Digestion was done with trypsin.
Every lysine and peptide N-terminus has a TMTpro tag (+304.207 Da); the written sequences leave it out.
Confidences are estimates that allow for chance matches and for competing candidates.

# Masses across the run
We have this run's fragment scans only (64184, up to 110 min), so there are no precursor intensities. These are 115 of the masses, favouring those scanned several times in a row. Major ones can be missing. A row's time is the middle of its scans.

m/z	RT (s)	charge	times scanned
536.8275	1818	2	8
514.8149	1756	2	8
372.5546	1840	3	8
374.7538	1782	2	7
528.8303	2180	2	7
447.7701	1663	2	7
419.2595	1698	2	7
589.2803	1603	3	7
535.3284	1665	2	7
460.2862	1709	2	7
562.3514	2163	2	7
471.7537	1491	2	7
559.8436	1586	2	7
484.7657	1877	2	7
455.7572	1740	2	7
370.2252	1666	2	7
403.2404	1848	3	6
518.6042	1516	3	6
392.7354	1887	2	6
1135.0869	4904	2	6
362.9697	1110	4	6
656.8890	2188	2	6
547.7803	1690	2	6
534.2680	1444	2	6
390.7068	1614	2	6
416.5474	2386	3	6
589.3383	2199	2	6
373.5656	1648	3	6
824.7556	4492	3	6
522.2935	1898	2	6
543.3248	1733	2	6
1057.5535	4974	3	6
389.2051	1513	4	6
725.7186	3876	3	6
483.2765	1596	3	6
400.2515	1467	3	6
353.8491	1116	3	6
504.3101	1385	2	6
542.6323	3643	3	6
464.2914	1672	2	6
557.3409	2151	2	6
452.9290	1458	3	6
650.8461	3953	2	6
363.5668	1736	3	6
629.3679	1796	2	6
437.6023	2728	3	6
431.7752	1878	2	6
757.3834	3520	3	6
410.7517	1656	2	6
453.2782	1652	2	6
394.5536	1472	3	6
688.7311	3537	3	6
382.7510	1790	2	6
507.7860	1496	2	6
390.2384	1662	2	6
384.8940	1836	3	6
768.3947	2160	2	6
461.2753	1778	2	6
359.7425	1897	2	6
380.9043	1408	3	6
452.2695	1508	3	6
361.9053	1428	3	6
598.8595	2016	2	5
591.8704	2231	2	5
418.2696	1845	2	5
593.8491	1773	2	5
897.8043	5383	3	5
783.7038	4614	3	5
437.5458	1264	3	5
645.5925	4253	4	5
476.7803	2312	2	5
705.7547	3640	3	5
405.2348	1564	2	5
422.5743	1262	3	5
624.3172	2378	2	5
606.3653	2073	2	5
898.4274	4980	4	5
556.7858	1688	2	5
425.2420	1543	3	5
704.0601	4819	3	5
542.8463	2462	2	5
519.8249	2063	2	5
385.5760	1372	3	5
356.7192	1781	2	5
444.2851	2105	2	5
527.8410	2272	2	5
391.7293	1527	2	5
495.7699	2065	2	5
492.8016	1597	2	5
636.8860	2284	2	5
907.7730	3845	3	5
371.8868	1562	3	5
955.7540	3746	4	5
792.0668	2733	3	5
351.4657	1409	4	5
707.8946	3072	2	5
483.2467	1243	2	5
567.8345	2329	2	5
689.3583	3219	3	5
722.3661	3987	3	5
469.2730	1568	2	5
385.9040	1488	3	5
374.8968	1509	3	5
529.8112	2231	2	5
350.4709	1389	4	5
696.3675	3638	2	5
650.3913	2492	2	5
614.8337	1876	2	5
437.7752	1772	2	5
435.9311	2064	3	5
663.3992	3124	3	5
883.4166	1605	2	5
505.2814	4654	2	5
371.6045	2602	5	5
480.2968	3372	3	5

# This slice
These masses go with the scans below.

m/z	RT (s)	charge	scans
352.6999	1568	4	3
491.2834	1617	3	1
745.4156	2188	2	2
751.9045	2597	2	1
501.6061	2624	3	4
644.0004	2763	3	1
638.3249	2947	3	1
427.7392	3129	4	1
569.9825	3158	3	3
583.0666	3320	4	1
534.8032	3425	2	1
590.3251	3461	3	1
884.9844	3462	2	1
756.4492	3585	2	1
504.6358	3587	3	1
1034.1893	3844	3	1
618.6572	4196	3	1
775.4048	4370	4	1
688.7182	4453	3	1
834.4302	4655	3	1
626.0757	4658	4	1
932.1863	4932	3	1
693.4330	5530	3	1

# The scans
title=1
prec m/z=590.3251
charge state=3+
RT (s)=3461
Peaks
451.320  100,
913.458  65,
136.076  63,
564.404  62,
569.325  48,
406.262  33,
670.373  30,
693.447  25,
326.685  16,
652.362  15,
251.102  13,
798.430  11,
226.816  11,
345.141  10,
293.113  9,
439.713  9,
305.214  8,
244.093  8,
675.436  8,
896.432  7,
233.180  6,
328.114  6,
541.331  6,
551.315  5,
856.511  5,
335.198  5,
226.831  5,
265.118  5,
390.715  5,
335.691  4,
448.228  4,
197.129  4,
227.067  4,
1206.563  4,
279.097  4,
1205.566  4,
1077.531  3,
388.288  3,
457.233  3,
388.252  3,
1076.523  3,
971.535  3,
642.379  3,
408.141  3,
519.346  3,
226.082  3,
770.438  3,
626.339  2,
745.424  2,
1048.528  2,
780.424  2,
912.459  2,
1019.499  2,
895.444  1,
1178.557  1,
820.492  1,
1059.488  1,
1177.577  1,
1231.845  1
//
Best hit: TYTQDYELK, probability 99%
Assignments: 136.076 = immonium Y, 244.093 = internal QD, 251.102 = internal DY-CO, 265.118 = internal YT, 279.097 = internal DY, 293.113 = internal YE, 305.214 = intact tag, 345.141 = internal TQD, 406.262 = b1, 408.141 = internal DYE, 451.320 = y1, 541.331 = a2, 551.315 = b2-H2O, 564.404 = y2, 569.325 = b2, 642.379 = a3, 652.362 = b3-H2O, 670.373 = b3, 675.436 = y3-H2O, 693.447 = y3, 770.438 = a4, 780.424 = b4-H2O, 798.430 = b4, 856.511 = y4, 895.444 = b5-H2O, 896.432 = b5-NH3, 913.458 = b5, 971.535 = y5, 1048.528 = a6, 1059.488 = b6-NH3, 1076.523 = b6, 1077.531 = b6 iso1, 1177.577 = a7, 1205.566 = b7, 1206.563 = b7 iso1

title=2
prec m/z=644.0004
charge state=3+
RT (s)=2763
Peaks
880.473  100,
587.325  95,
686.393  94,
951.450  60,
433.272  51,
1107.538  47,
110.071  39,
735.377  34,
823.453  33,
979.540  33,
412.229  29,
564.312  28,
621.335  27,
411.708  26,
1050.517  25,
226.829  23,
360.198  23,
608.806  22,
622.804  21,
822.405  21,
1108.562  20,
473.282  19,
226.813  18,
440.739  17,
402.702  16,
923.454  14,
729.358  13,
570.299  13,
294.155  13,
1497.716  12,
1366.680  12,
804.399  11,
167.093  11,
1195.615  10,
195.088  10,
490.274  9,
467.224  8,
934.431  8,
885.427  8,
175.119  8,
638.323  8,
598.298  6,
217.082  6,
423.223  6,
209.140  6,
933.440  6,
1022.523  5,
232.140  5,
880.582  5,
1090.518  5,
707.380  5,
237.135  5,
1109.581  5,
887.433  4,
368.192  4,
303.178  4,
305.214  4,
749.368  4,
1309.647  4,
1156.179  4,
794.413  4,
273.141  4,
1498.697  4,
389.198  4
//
Best hit: QMGNSEVGHVNLGAGR, probability 99%
Assignments: 110.071 = immonium H, 167.093 = internal GH-CO, 175.119 = y1, 195.088 = internal GH, 209.140 = internal HV-CO, 217.082 = internal SE, 232.140 = y2, 237.135 = internal HV, 294.155 = internal VGH, 303.178 = y3, 305.214 = intact tag, 360.198 = y4, 412.229 = y8 2+, 433.272 = b1, 440.739 = y9 2+, 473.282 = y5, 490.274 = y10 2+, 564.312 = b2, 570.299 = y6-NH3, 587.325 = y6, 621.335 = b3, 622.804 = b9 2+, 638.323 = prec-NH3 3+, 686.393 = y7, 707.380 = a4, 729.358 = b11 2+, 735.377 = b4, 749.368 = y15 2+, 794.413 = a5, 804.399 = b5-H2O, 822.405 = b5, 823.453 = y8, 880.473 = y9, 923.454 = a6, 933.440 = b6-H2O, 934.431 = b6-NH3, 951.450 = b6, 979.540 = y10, 1022.523 = a7, 1050.517 = b7, 1090.518 = b8-NH3, 1107.538 = b8, 1195.615 = y12, 1309.647 = y13, 1366.680 = y14, 1497.716 = y15

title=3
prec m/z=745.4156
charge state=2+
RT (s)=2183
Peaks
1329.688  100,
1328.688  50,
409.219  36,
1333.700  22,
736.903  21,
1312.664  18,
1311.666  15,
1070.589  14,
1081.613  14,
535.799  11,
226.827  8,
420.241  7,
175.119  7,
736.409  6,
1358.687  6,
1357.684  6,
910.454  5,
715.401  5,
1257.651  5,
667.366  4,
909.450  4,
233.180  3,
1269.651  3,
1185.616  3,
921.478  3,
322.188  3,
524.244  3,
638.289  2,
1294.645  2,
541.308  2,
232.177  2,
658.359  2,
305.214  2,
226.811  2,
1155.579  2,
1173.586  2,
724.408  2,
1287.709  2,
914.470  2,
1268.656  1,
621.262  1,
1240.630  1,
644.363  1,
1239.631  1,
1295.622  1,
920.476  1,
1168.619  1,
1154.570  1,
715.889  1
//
Best hit: DKNDSFR, probability 99%
Assignments: 175.119 = y1, 305.214 = intact tag, 322.188 = y2, 409.219 = y3, 420.241 = b1, 524.244 = y4, 535.799 = y6 2+, 541.308 = b4 2+, 621.262 = y5-NH3, 638.289 = y5, 658.359 = b6 2+, 736.409 = prec-H2O 2+, 736.903 = prec-NH3 2+, 1070.589 = y6, 1081.613 = b4

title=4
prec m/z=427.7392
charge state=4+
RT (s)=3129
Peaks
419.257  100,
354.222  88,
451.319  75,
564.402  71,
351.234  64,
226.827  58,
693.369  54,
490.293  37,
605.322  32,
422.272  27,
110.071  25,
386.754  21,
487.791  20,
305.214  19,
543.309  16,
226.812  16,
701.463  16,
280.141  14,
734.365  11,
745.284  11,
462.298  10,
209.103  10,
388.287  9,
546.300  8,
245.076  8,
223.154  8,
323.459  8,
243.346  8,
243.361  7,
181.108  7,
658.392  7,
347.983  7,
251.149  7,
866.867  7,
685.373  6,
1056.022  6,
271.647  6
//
Best hit: NADEMAAHLK, probability 99%
Assignments: 110.071 = immonium H, 181.108 = internal AH-CO, 209.103 = internal AH, 223.154 = internal HL-CO, 245.076 = internal DE, 251.149 = internal HL, 280.141 = internal AAH, 305.214 = intact tag, 351.234 = y3 2+, 386.754 = y4 2+, 419.257 = b1, 422.272 = y5 2+, 451.319 = y1, 462.298 = a2, 487.791 = y6 2+, 490.293 = b2, 543.309 = y7-H2O 2+, 564.402 = y2, 605.322 = b3, 701.463 = y3, 734.365 = b4

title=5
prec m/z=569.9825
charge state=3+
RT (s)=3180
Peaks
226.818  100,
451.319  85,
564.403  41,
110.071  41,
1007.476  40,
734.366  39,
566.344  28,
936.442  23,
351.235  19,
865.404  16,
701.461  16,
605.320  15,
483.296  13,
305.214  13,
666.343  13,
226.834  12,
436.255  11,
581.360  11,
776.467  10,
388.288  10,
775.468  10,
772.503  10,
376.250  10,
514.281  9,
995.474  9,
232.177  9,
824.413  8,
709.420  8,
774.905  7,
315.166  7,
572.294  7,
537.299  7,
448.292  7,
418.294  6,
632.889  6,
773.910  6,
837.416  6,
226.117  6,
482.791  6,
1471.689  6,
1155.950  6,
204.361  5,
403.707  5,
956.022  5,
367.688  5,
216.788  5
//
Same neutral mass as scan 4, at another charge. Shared peaks include scan 4's b3, b4, y1, y2, y3 and y3 2+.
Best hit: NADEMAAHLK, probability 98%
Assignments: 110.071 = immonium H, 305.214 = intact tag, 351.235 = y3 2+, 451.319 = y1, 564.403 = y2, 605.320 = b3, 701.461 = y3, 734.366 = b4, 772.503 = y4, 865.404 = b5, 936.442 = b6, 1007.476 = b7

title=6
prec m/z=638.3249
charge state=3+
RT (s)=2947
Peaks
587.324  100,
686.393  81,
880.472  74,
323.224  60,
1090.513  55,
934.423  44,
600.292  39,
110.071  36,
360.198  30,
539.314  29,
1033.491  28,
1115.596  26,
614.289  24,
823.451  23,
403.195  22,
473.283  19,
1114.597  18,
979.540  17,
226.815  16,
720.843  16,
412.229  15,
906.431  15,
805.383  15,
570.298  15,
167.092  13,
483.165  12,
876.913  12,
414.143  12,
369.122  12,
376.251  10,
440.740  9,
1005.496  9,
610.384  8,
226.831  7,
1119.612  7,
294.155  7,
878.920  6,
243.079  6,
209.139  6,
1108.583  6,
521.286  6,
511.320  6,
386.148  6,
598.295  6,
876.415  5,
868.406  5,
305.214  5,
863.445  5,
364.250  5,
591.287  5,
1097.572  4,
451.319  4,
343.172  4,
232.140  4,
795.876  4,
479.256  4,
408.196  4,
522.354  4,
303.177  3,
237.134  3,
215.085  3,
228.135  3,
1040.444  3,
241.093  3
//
Best hit: QMGN[Ammonia-loss]SEVGHVNLGAGR, probability 45% / Q[Ammonia-loss]MGNSEVGHVNLGAGR, probability 25%
Too few site-determining ions to place the modification firmly.
Assignments (best match): 110.071 = immonium H, 209.139 = internal HV-CO, 228.135 = internal NL, 232.140 = y2, 237.134 = internal HV, 294.155 = internal VGH, 303.177 = y3, 305.214 = intact tag, 343.172 = y4-NH3, 360.198 = y4, 408.196 = internal GHVN, 412.229 = y8 2+, 440.740 = y9 2+, 473.283 = y5, 570.298 = y6-NH3, 587.324 = y6, 614.289 = b9 2+, 686.393 = y7, 720.843 = b11 2+, 805.383 = b5, 823.451 = y8, 863.445 = y9-NH3, 880.472 = y9, 906.431 = a6, 934.423 = b6, 979.540 = y10, 1005.496 = a7, 1033.491 = b7, 1090.513 = b8, 1108.583 = y11

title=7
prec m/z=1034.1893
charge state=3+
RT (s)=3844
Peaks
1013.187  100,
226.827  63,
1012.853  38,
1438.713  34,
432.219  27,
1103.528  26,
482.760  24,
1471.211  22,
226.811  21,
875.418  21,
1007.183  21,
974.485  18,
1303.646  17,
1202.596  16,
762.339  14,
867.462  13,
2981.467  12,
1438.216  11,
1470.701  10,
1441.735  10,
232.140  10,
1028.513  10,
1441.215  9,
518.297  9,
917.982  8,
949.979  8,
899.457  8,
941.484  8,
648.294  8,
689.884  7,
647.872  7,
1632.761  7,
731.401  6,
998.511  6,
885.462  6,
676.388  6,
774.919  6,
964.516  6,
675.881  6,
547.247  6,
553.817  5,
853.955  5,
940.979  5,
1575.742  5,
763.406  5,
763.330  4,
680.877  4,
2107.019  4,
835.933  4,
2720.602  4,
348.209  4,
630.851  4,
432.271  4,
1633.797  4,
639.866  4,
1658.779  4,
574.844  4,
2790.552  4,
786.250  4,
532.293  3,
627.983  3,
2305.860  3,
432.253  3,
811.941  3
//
Best hit: AYRPGDVLTTM[Oxidation]SGQTVEVLNTDAEGR, probability 99%
Assignments: 232.140 = y2, 348.209 = b3 2+, 432.219 = y4, 482.760 = b6 2+, 532.293 = b7 2+, 547.247 = y5, 630.851 = b9-NH3 2+, 648.294 = y6, 680.877 = b10-H2O 2+, 689.884 = b10 2+, 762.339 = y7, 763.406 = b11 2+, 875.418 = y8, 899.457 = b14 2+, 940.979 = b15-H2O 2+, 941.484 = b15-H2O 2+ iso1, 949.979 = b15 2+, 964.516 = b6, 974.485 = y9, 1012.853 = prec-CH4SO 3+, 1013.187 = prec-CH4SO 3+ iso1, 1028.513 = prec-NH3 3+, 1103.528 = y10, 1202.596 = y11, 1303.646 = y12, 1470.701 = y14-H2O, 1575.742 = y15

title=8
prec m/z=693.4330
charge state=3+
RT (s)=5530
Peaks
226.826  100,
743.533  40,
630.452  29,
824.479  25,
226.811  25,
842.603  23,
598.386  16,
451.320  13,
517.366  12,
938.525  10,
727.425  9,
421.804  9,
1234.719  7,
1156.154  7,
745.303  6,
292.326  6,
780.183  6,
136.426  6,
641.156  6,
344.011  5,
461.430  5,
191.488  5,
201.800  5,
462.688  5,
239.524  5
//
Best hit: LVLLVQAVNPEFK, probability 99%
Assignments: 451.320 = y1, 517.366 = b2, 598.386 = y2, 630.452 = b3, 727.425 = y3, 743.533 = b4, 824.479 = y4, 842.603 = b5, 938.525 = y5

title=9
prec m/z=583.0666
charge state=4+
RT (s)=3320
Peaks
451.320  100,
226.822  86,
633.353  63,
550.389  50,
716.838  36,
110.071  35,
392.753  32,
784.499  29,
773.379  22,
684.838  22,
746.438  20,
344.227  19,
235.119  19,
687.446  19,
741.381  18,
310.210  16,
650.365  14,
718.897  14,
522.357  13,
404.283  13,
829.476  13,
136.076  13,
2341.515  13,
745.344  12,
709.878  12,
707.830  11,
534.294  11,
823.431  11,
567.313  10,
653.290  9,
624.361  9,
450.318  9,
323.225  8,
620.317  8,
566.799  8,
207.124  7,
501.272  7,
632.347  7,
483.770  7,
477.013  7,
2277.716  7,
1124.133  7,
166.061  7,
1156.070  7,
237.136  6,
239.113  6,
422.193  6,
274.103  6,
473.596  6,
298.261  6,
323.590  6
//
Best hit: VNDIM[Oxidation]HTGDEIPHVK, probability 99%
Assignments: 110.071 = immonium H, 207.124 = internal PH-CO, 235.119 = internal PH, 237.136 = internal HV, 239.113 = internal HT, 274.103 = internal TGD, 344.227 = y3 2+, 392.753 = y4 2+, 404.283 = b1, 451.320 = y1, 550.389 = y2, 633.353 = b3, 650.365 = y9 2+, 687.446 = y3, 707.830 = b10-H2O 2+, 716.838 = b10 2+, 718.897 = y10 2+, 746.438 = b4, 773.379 = b11 2+, 784.499 = y4, 829.476 = b5-CH4SO

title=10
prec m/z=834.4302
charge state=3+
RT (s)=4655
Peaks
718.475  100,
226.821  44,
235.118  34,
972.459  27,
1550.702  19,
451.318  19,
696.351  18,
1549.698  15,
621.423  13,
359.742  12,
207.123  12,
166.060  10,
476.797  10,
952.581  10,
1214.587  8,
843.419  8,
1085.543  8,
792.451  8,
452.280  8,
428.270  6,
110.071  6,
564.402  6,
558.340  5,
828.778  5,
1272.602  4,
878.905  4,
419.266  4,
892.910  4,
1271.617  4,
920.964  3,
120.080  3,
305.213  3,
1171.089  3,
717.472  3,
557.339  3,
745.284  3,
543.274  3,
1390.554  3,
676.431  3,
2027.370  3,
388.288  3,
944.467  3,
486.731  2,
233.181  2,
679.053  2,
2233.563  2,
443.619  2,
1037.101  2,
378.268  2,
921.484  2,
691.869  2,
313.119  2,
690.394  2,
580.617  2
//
Best hit: FEDFEIEGYDPHPGIK, probability 99%
Assignments: 110.071 = immonium H, 120.080 = immonium F, 207.123 = internal PH-CO, 235.118 = internal PH, 305.213 = intact tag, 359.742 = y4 2+, 428.270 = y5 2+, 451.318 = y1, 452.280 = b1, 476.797 = y6 2+, 564.402 = y2, 621.423 = y3, 696.351 = b3, 718.475 = y4, 843.419 = b4, 944.467 = a5, 952.581 = y6, 972.459 = b5, 1085.543 = b6, 1214.587 = b7, 1271.617 = b8, 1549.698 = b10, 1550.702 = b10 iso1

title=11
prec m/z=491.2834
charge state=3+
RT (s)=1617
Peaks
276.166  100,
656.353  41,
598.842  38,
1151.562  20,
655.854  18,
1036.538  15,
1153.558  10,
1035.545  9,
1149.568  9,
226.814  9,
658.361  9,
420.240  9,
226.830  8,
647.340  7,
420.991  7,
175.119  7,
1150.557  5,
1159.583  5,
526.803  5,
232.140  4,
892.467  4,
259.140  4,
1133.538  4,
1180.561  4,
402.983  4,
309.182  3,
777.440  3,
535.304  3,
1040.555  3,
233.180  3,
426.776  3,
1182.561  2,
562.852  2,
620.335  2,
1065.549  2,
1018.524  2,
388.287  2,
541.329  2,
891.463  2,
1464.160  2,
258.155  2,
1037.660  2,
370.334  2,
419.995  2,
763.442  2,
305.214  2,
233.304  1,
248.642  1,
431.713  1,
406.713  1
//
Best hit: DKAGTDTR, probability 75%
Assignments: 175.119 = y1, 258.155 = y2-H2O, 259.140 = y2-NH3, 276.166 = y2, 305.214 = intact tag, 420.240 = b1, 426.776 = b2 2+, 526.803 = y7 2+, 541.329 = b5 2+, 598.842 = b6 2+

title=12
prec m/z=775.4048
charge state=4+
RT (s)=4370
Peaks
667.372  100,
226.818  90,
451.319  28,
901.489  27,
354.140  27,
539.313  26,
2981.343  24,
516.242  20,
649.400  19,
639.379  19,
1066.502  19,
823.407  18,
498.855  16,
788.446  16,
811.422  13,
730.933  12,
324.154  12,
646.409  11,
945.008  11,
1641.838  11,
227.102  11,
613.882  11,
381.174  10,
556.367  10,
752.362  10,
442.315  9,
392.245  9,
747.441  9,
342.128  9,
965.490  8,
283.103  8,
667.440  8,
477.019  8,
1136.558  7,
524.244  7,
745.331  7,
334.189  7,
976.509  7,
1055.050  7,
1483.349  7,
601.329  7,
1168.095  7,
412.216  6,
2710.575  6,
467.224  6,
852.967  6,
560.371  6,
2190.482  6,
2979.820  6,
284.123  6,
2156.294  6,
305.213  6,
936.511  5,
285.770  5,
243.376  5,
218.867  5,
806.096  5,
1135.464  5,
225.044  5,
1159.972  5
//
Best hit: SFQPPEGYSPEDYADDLKK, probability 99%
Assignments: 227.102 = internal PE, 284.123 = internal PEG, 305.213 = intact tag, 324.154 = internal PPE, 342.128 = internal PED, 381.174 = internal PPEG, 392.245 = b1, 442.315 = y2 2+, 451.319 = y1, 498.855 = y3 2+, 539.313 = b2, 556.367 = y4 2+, 601.329 = y10 3+, 613.882 = y5 2+, 639.379 = a3, 649.400 = y6 2+, 667.372 = b3, 730.933 = y7 2+, 788.446 = y8 2+, 811.422 = y16 3+, 852.967 = y9 2+, 901.489 = y10 2+, 945.008 = y11 2+, 1055.050 = y13 2+, 1168.095 = y15 2+

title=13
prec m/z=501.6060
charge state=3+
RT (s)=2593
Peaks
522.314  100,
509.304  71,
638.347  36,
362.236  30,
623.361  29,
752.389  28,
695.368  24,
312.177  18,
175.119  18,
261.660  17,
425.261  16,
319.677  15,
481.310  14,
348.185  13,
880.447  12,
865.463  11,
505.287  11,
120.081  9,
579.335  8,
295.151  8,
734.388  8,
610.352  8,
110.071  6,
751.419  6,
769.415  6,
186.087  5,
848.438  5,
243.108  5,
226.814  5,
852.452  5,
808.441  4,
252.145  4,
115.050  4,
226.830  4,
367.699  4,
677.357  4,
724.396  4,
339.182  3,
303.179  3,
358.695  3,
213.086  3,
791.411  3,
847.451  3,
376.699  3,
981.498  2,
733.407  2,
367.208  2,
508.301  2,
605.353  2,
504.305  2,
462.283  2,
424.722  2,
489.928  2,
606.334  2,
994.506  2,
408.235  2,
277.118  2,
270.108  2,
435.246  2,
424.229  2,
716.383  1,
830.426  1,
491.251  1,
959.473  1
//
Best hit: GFEGGQTPLHR, probability 99%
Assignments: 110.071 = immonium H, 115.050 = internal GG, 120.081 = immonium F, 175.119 = y1, 186.087 = internal GQ, 243.108 = internal GGQ, 261.660 = y4 2+, 277.118 = internal FE, 295.151 = y2-NH3, 303.179 = y5-H2O 2+, 312.177 = y2, 362.236 = b1, 367.208 = y6-H2O 2+, 367.699 = y6-NH3 2+, 408.235 = y3-NH3, 424.229 = y8-H2O 2+, 424.722 = y8-NH3 2+, 425.261 = y3, 481.310 = a2, 504.305 = y4-H2O, 505.287 = y4-NH3, 509.304 = b2, 522.314 = y4, 605.353 = y5-H2O, 606.334 = y5-NH3, 610.352 = a3, 623.361 = y5, 638.347 = b3, 677.357 = b4-H2O, 695.368 = b4, 724.396 = a5, 733.407 = y6-H2O, 751.419 = y6, 752.389 = b5, 791.411 = y7-NH3, 808.441 = y7, 847.451 = y8-H2O, 848.438 = y8-NH3, 852.452 = a6, 865.463 = y8, 880.447 = b6, 981.498 = b7, 994.506 = y9

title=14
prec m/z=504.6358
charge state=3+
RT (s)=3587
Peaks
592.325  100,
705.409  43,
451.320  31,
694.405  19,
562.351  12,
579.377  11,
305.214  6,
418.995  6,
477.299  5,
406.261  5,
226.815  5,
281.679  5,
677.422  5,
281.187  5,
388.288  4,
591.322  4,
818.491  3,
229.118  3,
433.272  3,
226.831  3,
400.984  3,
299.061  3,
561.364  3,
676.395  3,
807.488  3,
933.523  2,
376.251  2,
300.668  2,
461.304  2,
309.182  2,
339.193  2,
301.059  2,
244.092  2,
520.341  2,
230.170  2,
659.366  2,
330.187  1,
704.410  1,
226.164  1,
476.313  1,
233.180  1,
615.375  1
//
Best hit: TADILDQK, probability 99%
Assignments: 226.164 = y1 2+, 229.118 = internal DI, 244.092 = internal DQ, 281.679 = y2-NH3 2+, 305.214 = intact tag, 339.193 = y3-NH3 2+, 406.261 = b1, 451.320 = y1, 477.299 = b2, 561.364 = y2-H2O, 562.351 = y2-NH3, 579.377 = y2, 592.325 = b3, 676.395 = y3-H2O, 694.405 = y3, 705.409 = b4, 807.488 = y4, 818.491 = b5, 933.523 = b6

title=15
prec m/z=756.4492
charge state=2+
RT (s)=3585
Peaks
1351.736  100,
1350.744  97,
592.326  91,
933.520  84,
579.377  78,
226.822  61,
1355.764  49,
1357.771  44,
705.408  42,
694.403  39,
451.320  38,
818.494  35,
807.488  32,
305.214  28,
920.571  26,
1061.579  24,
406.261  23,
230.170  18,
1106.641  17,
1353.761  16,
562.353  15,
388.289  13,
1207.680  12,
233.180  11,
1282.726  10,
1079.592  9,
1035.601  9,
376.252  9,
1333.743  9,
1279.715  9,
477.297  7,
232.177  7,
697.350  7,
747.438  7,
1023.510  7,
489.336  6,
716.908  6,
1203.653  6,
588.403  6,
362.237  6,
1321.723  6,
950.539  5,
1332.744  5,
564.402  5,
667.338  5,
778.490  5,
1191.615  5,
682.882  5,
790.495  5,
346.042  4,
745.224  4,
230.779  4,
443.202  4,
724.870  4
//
Same neutral mass as scan 14, in a different charge state and at about the same time. Shared peaks include scan 14's b3, b4, b5, b6, y1, y2, y3 and y4.
Best hit: TADILDQK, probability 99%
Assignments: 305.214 = intact tag, 406.261 = b1, 451.320 = y1, 477.297 = b2, 562.353 = y2-NH3, 579.377 = y2, 592.326 = b3, 694.403 = y3, 705.408 = b4, 747.438 = prec-H2O 2+, 790.495 = a5, 807.488 = y4, 818.494 = b5, 920.571 = y5, 933.520 = b6, 1035.601 = y6, 1061.579 = b7, 1106.641 = y7

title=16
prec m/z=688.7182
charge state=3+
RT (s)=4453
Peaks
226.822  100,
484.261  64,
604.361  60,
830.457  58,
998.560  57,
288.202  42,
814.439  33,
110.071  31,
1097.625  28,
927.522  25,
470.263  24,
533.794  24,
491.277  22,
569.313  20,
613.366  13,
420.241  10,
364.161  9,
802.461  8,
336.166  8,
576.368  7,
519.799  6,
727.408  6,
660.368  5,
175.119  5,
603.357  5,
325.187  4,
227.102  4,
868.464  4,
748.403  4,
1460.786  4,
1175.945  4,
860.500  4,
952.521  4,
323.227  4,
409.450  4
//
Best hit: DALPEHVAISNPLDLR, probability 99%
Assignments: 110.071 = immonium H, 175.119 = y1, 227.102 = internal PE, 288.202 = y2, 325.187 = internal NPL, 364.161 = internal PEH, 420.241 = b1, 484.261 = b6 2+, 491.277 = b2, 533.794 = b7 2+, 569.313 = b8 2+, 576.368 = a3, 604.361 = b3, 613.366 = y5, 660.368 = b10-H2O 2+, 727.408 = y6, 802.461 = a5, 814.439 = y7, 830.457 = b5, 927.522 = y8, 998.560 = y9, 1097.625 = y10, 1460.786 = y13

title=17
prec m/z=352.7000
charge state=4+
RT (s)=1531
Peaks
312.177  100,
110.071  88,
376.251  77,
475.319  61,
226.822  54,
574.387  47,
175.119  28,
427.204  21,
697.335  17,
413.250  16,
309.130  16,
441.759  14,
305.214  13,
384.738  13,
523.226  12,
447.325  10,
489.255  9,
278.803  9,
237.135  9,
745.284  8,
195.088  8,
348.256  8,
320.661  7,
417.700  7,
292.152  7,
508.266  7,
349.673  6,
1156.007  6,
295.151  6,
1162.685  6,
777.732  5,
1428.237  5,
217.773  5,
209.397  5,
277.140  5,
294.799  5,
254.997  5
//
Best hit: AVVHGGGVN[Deamidated]HR, probability 99%
Assignments: 110.071 = immonium H, 175.119 = y1, 195.088 = internal HG, 237.135 = internal VH, 278.803 = y8 3+, 292.152 = y5 2+, 295.151 = y2-NH3, 305.214 = intact tag, 309.130 = internal HGGG, 312.177 = y2, 320.661 = y6 2+, 348.256 = a1, 376.251 = b1, 384.738 = b5 2+, 413.250 = b6 2+, 417.700 = y8 2+, 427.204 = y3, 441.759 = b7 2+, 447.325 = a2, 475.319 = b2, 574.387 = b3, 697.335 = y7

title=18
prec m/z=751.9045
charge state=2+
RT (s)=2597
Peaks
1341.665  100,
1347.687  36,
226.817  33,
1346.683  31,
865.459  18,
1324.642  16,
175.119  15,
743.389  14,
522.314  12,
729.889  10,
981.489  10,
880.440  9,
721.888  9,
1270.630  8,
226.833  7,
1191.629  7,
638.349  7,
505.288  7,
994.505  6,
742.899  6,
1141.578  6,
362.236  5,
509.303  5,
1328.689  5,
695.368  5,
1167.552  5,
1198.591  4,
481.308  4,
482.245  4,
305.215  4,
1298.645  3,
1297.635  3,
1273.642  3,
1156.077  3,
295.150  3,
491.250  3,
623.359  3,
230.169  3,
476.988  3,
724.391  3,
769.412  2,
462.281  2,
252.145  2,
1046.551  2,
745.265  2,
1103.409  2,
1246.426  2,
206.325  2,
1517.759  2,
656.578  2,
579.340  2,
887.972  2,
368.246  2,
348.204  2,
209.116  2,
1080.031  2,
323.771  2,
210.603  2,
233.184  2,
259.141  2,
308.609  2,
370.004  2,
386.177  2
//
Same neutral mass as scan 13, at another charge and at about the same time. The peaks in common include scan 13's b4, b6, b7, y1, y4, y5, y8 and y9.
Best hit: GFEGGQTPLHR, probability 99%
Assignments: 175.119 = y1, 295.150 = y2-NH3, 305.215 = intact tag, 348.204 = internal PLH, 362.236 = b1, 481.308 = a2, 505.288 = y4-NH3, 509.303 = b2, 522.314 = y4, 623.359 = y5, 638.349 = b3, 695.368 = b4, 742.899 = prec-H2O 2+, 743.389 = prec-NH3 2+, 865.459 = y8, 880.440 = b6, 981.489 = b7, 994.505 = y9, 1141.578 = y10, 1191.629 = b9, 1328.689 = b10

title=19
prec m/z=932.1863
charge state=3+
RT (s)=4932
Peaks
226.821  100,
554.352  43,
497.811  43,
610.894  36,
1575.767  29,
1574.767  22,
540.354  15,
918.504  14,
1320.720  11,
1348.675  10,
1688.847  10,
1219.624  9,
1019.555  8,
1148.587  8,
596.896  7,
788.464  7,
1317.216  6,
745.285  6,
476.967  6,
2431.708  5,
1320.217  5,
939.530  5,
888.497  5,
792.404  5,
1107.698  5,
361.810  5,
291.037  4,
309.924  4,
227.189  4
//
Best hit: KQEILPEEAETPLQYLER, probability 90%
Assignments: 497.811 = b3 2+, 554.352 = b4 2+, 610.894 = b5 2+, 788.464 = b8 2+, 888.497 = b10 2+, 918.504 = y7, 1019.555 = y8, 1107.698 = b4, 1148.587 = y9, 1219.624 = y10, 1348.675 = y11, 1574.767 = y13, 1575.767 = y13 iso1

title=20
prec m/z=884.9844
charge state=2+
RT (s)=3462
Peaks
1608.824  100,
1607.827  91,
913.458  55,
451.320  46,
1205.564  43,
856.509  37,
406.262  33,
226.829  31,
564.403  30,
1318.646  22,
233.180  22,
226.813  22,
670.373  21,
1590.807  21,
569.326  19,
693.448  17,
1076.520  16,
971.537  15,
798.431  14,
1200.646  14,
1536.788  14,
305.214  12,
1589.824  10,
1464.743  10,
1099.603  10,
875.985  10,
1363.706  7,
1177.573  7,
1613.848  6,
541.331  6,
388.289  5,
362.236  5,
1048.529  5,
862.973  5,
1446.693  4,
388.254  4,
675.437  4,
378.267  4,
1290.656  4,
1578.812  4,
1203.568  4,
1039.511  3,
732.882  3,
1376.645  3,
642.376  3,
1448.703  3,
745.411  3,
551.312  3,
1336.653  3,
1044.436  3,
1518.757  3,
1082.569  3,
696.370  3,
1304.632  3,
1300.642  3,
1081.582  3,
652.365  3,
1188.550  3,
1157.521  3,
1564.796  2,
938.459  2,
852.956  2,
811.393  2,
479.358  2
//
Same neutral mass as scan 1, in a different charge state and at about the same time. The peaks in common include that scan's b5, b6, b7, y1, y2, y3, y4 and y5.
Best hit: TYTQDYELK, probability 99%
Assignments: 305.214 = intact tag, 378.267 = a1, 406.262 = b1, 451.320 = y1, 541.331 = a2, 551.312 = b2-H2O, 564.403 = y2, 569.326 = b2, 642.376 = a3, 652.365 = b3-H2O, 670.373 = b3, 675.437 = y3-H2O, 693.448 = y3, 798.431 = b4, 856.509 = y4, 875.985 = prec-H2O 2+, 913.458 = b5, 971.537 = y5, 1048.529 = a6, 1076.520 = b6, 1081.582 = y6-H2O, 1082.569 = y6-NH3, 1099.603 = y6, 1177.573 = a7, 1200.646 = y7, 1205.564 = b7, 1290.656 = a8, 1300.642 = b8-H2O, 1318.646 = b8, 1363.706 = y8

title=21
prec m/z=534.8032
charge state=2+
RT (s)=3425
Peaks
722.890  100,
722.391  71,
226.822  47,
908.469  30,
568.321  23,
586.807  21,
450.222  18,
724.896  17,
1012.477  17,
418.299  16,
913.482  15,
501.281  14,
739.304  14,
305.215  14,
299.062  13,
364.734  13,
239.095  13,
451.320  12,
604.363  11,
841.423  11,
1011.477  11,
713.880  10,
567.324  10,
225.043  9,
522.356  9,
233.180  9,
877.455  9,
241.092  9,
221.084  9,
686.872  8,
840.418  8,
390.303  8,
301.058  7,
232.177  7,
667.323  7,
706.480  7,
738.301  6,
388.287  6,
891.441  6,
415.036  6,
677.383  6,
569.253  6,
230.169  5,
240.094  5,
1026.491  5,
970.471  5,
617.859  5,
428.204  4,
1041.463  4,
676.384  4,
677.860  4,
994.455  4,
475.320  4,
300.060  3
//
Best hit: unknown

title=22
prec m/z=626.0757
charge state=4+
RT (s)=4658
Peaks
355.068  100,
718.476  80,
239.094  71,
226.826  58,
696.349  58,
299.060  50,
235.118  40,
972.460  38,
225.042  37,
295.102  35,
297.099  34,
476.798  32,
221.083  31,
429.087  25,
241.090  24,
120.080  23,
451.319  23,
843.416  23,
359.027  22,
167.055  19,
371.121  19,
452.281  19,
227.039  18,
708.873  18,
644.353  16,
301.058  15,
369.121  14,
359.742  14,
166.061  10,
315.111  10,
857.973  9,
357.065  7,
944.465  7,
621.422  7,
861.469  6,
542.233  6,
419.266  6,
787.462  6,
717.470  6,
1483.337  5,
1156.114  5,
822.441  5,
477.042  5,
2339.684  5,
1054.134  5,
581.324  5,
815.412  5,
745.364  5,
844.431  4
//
The same neutral mass as scan 10, at another charge and at about the same time. Recurring here: scan 10's b3, b4, b5, y1, y3, y4, y4 2+ and y6 2+.
Best hit: FEDFEIEGYDPHPGIK, probability 99%
Assignments: 120.080 = immonium F, 359.742 = y4 2+, 451.319 = y1, 452.281 = b1, 476.798 = y6 2+, 581.324 = b2, 621.422 = y3, 644.353 = y9 2+, 696.349 = b3, 708.873 = y10 2+, 718.476 = y4, 843.416 = b4, 944.465 = a5, 972.460 = b5

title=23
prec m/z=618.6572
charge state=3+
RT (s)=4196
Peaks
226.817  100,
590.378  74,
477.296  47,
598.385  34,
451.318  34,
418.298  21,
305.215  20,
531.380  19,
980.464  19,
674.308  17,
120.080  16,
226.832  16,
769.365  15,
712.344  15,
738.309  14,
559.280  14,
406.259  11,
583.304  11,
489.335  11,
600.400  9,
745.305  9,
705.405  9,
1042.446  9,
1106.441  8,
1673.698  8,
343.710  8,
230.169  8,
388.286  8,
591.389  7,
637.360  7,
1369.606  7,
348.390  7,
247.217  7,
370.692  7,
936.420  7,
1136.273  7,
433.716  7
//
Best hit: YDEGPNFEFK, probability 99%
Assignments: 120.080 = immonium F, 305.215 = intact tag, 451.318 = y1, 583.304 = b2, 598.385 = y2, 712.344 = b3, 769.365 = b4, 980.464 = b6

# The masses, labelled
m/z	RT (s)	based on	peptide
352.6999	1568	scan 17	AVVHGGGVN[Deamidated]HR
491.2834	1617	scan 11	DKAGTDTR (uncertain)
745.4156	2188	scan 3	DKNDSFR
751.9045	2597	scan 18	GFEGGQTPLHR
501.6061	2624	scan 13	GFEGGQTPLHR
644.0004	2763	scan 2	QMGNSEVGHVNLGAGR
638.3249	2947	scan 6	QMGN[Ammonia-loss]SEVGHVNLGAGR (only a guess)
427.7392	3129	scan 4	NADEMAAHLK
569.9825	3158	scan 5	NADEMAAHLK
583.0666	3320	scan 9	VNDIM[Oxidation]HTGDEIPHVK
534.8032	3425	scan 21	unknown
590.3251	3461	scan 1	TYTQDYELK
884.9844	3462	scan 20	TYTQDYELK
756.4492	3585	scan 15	TADILDQK
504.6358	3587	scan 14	TADILDQK
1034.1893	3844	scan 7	AYRPGDVLTTM[Oxidation]SGQTVEVLNTDAEGR
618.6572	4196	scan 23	YDEGPNFEFK
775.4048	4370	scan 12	SFQPPEGYSPEDYADDLKK
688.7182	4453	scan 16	DALPEHVAISNPLDLR
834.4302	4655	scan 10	FEDFEIEGYDPHPGIK
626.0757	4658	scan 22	FEDFEIEGYDPHPGIK
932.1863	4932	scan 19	KQEILPEEAETPLQYLER
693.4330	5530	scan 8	LVLLVQAVNPEFK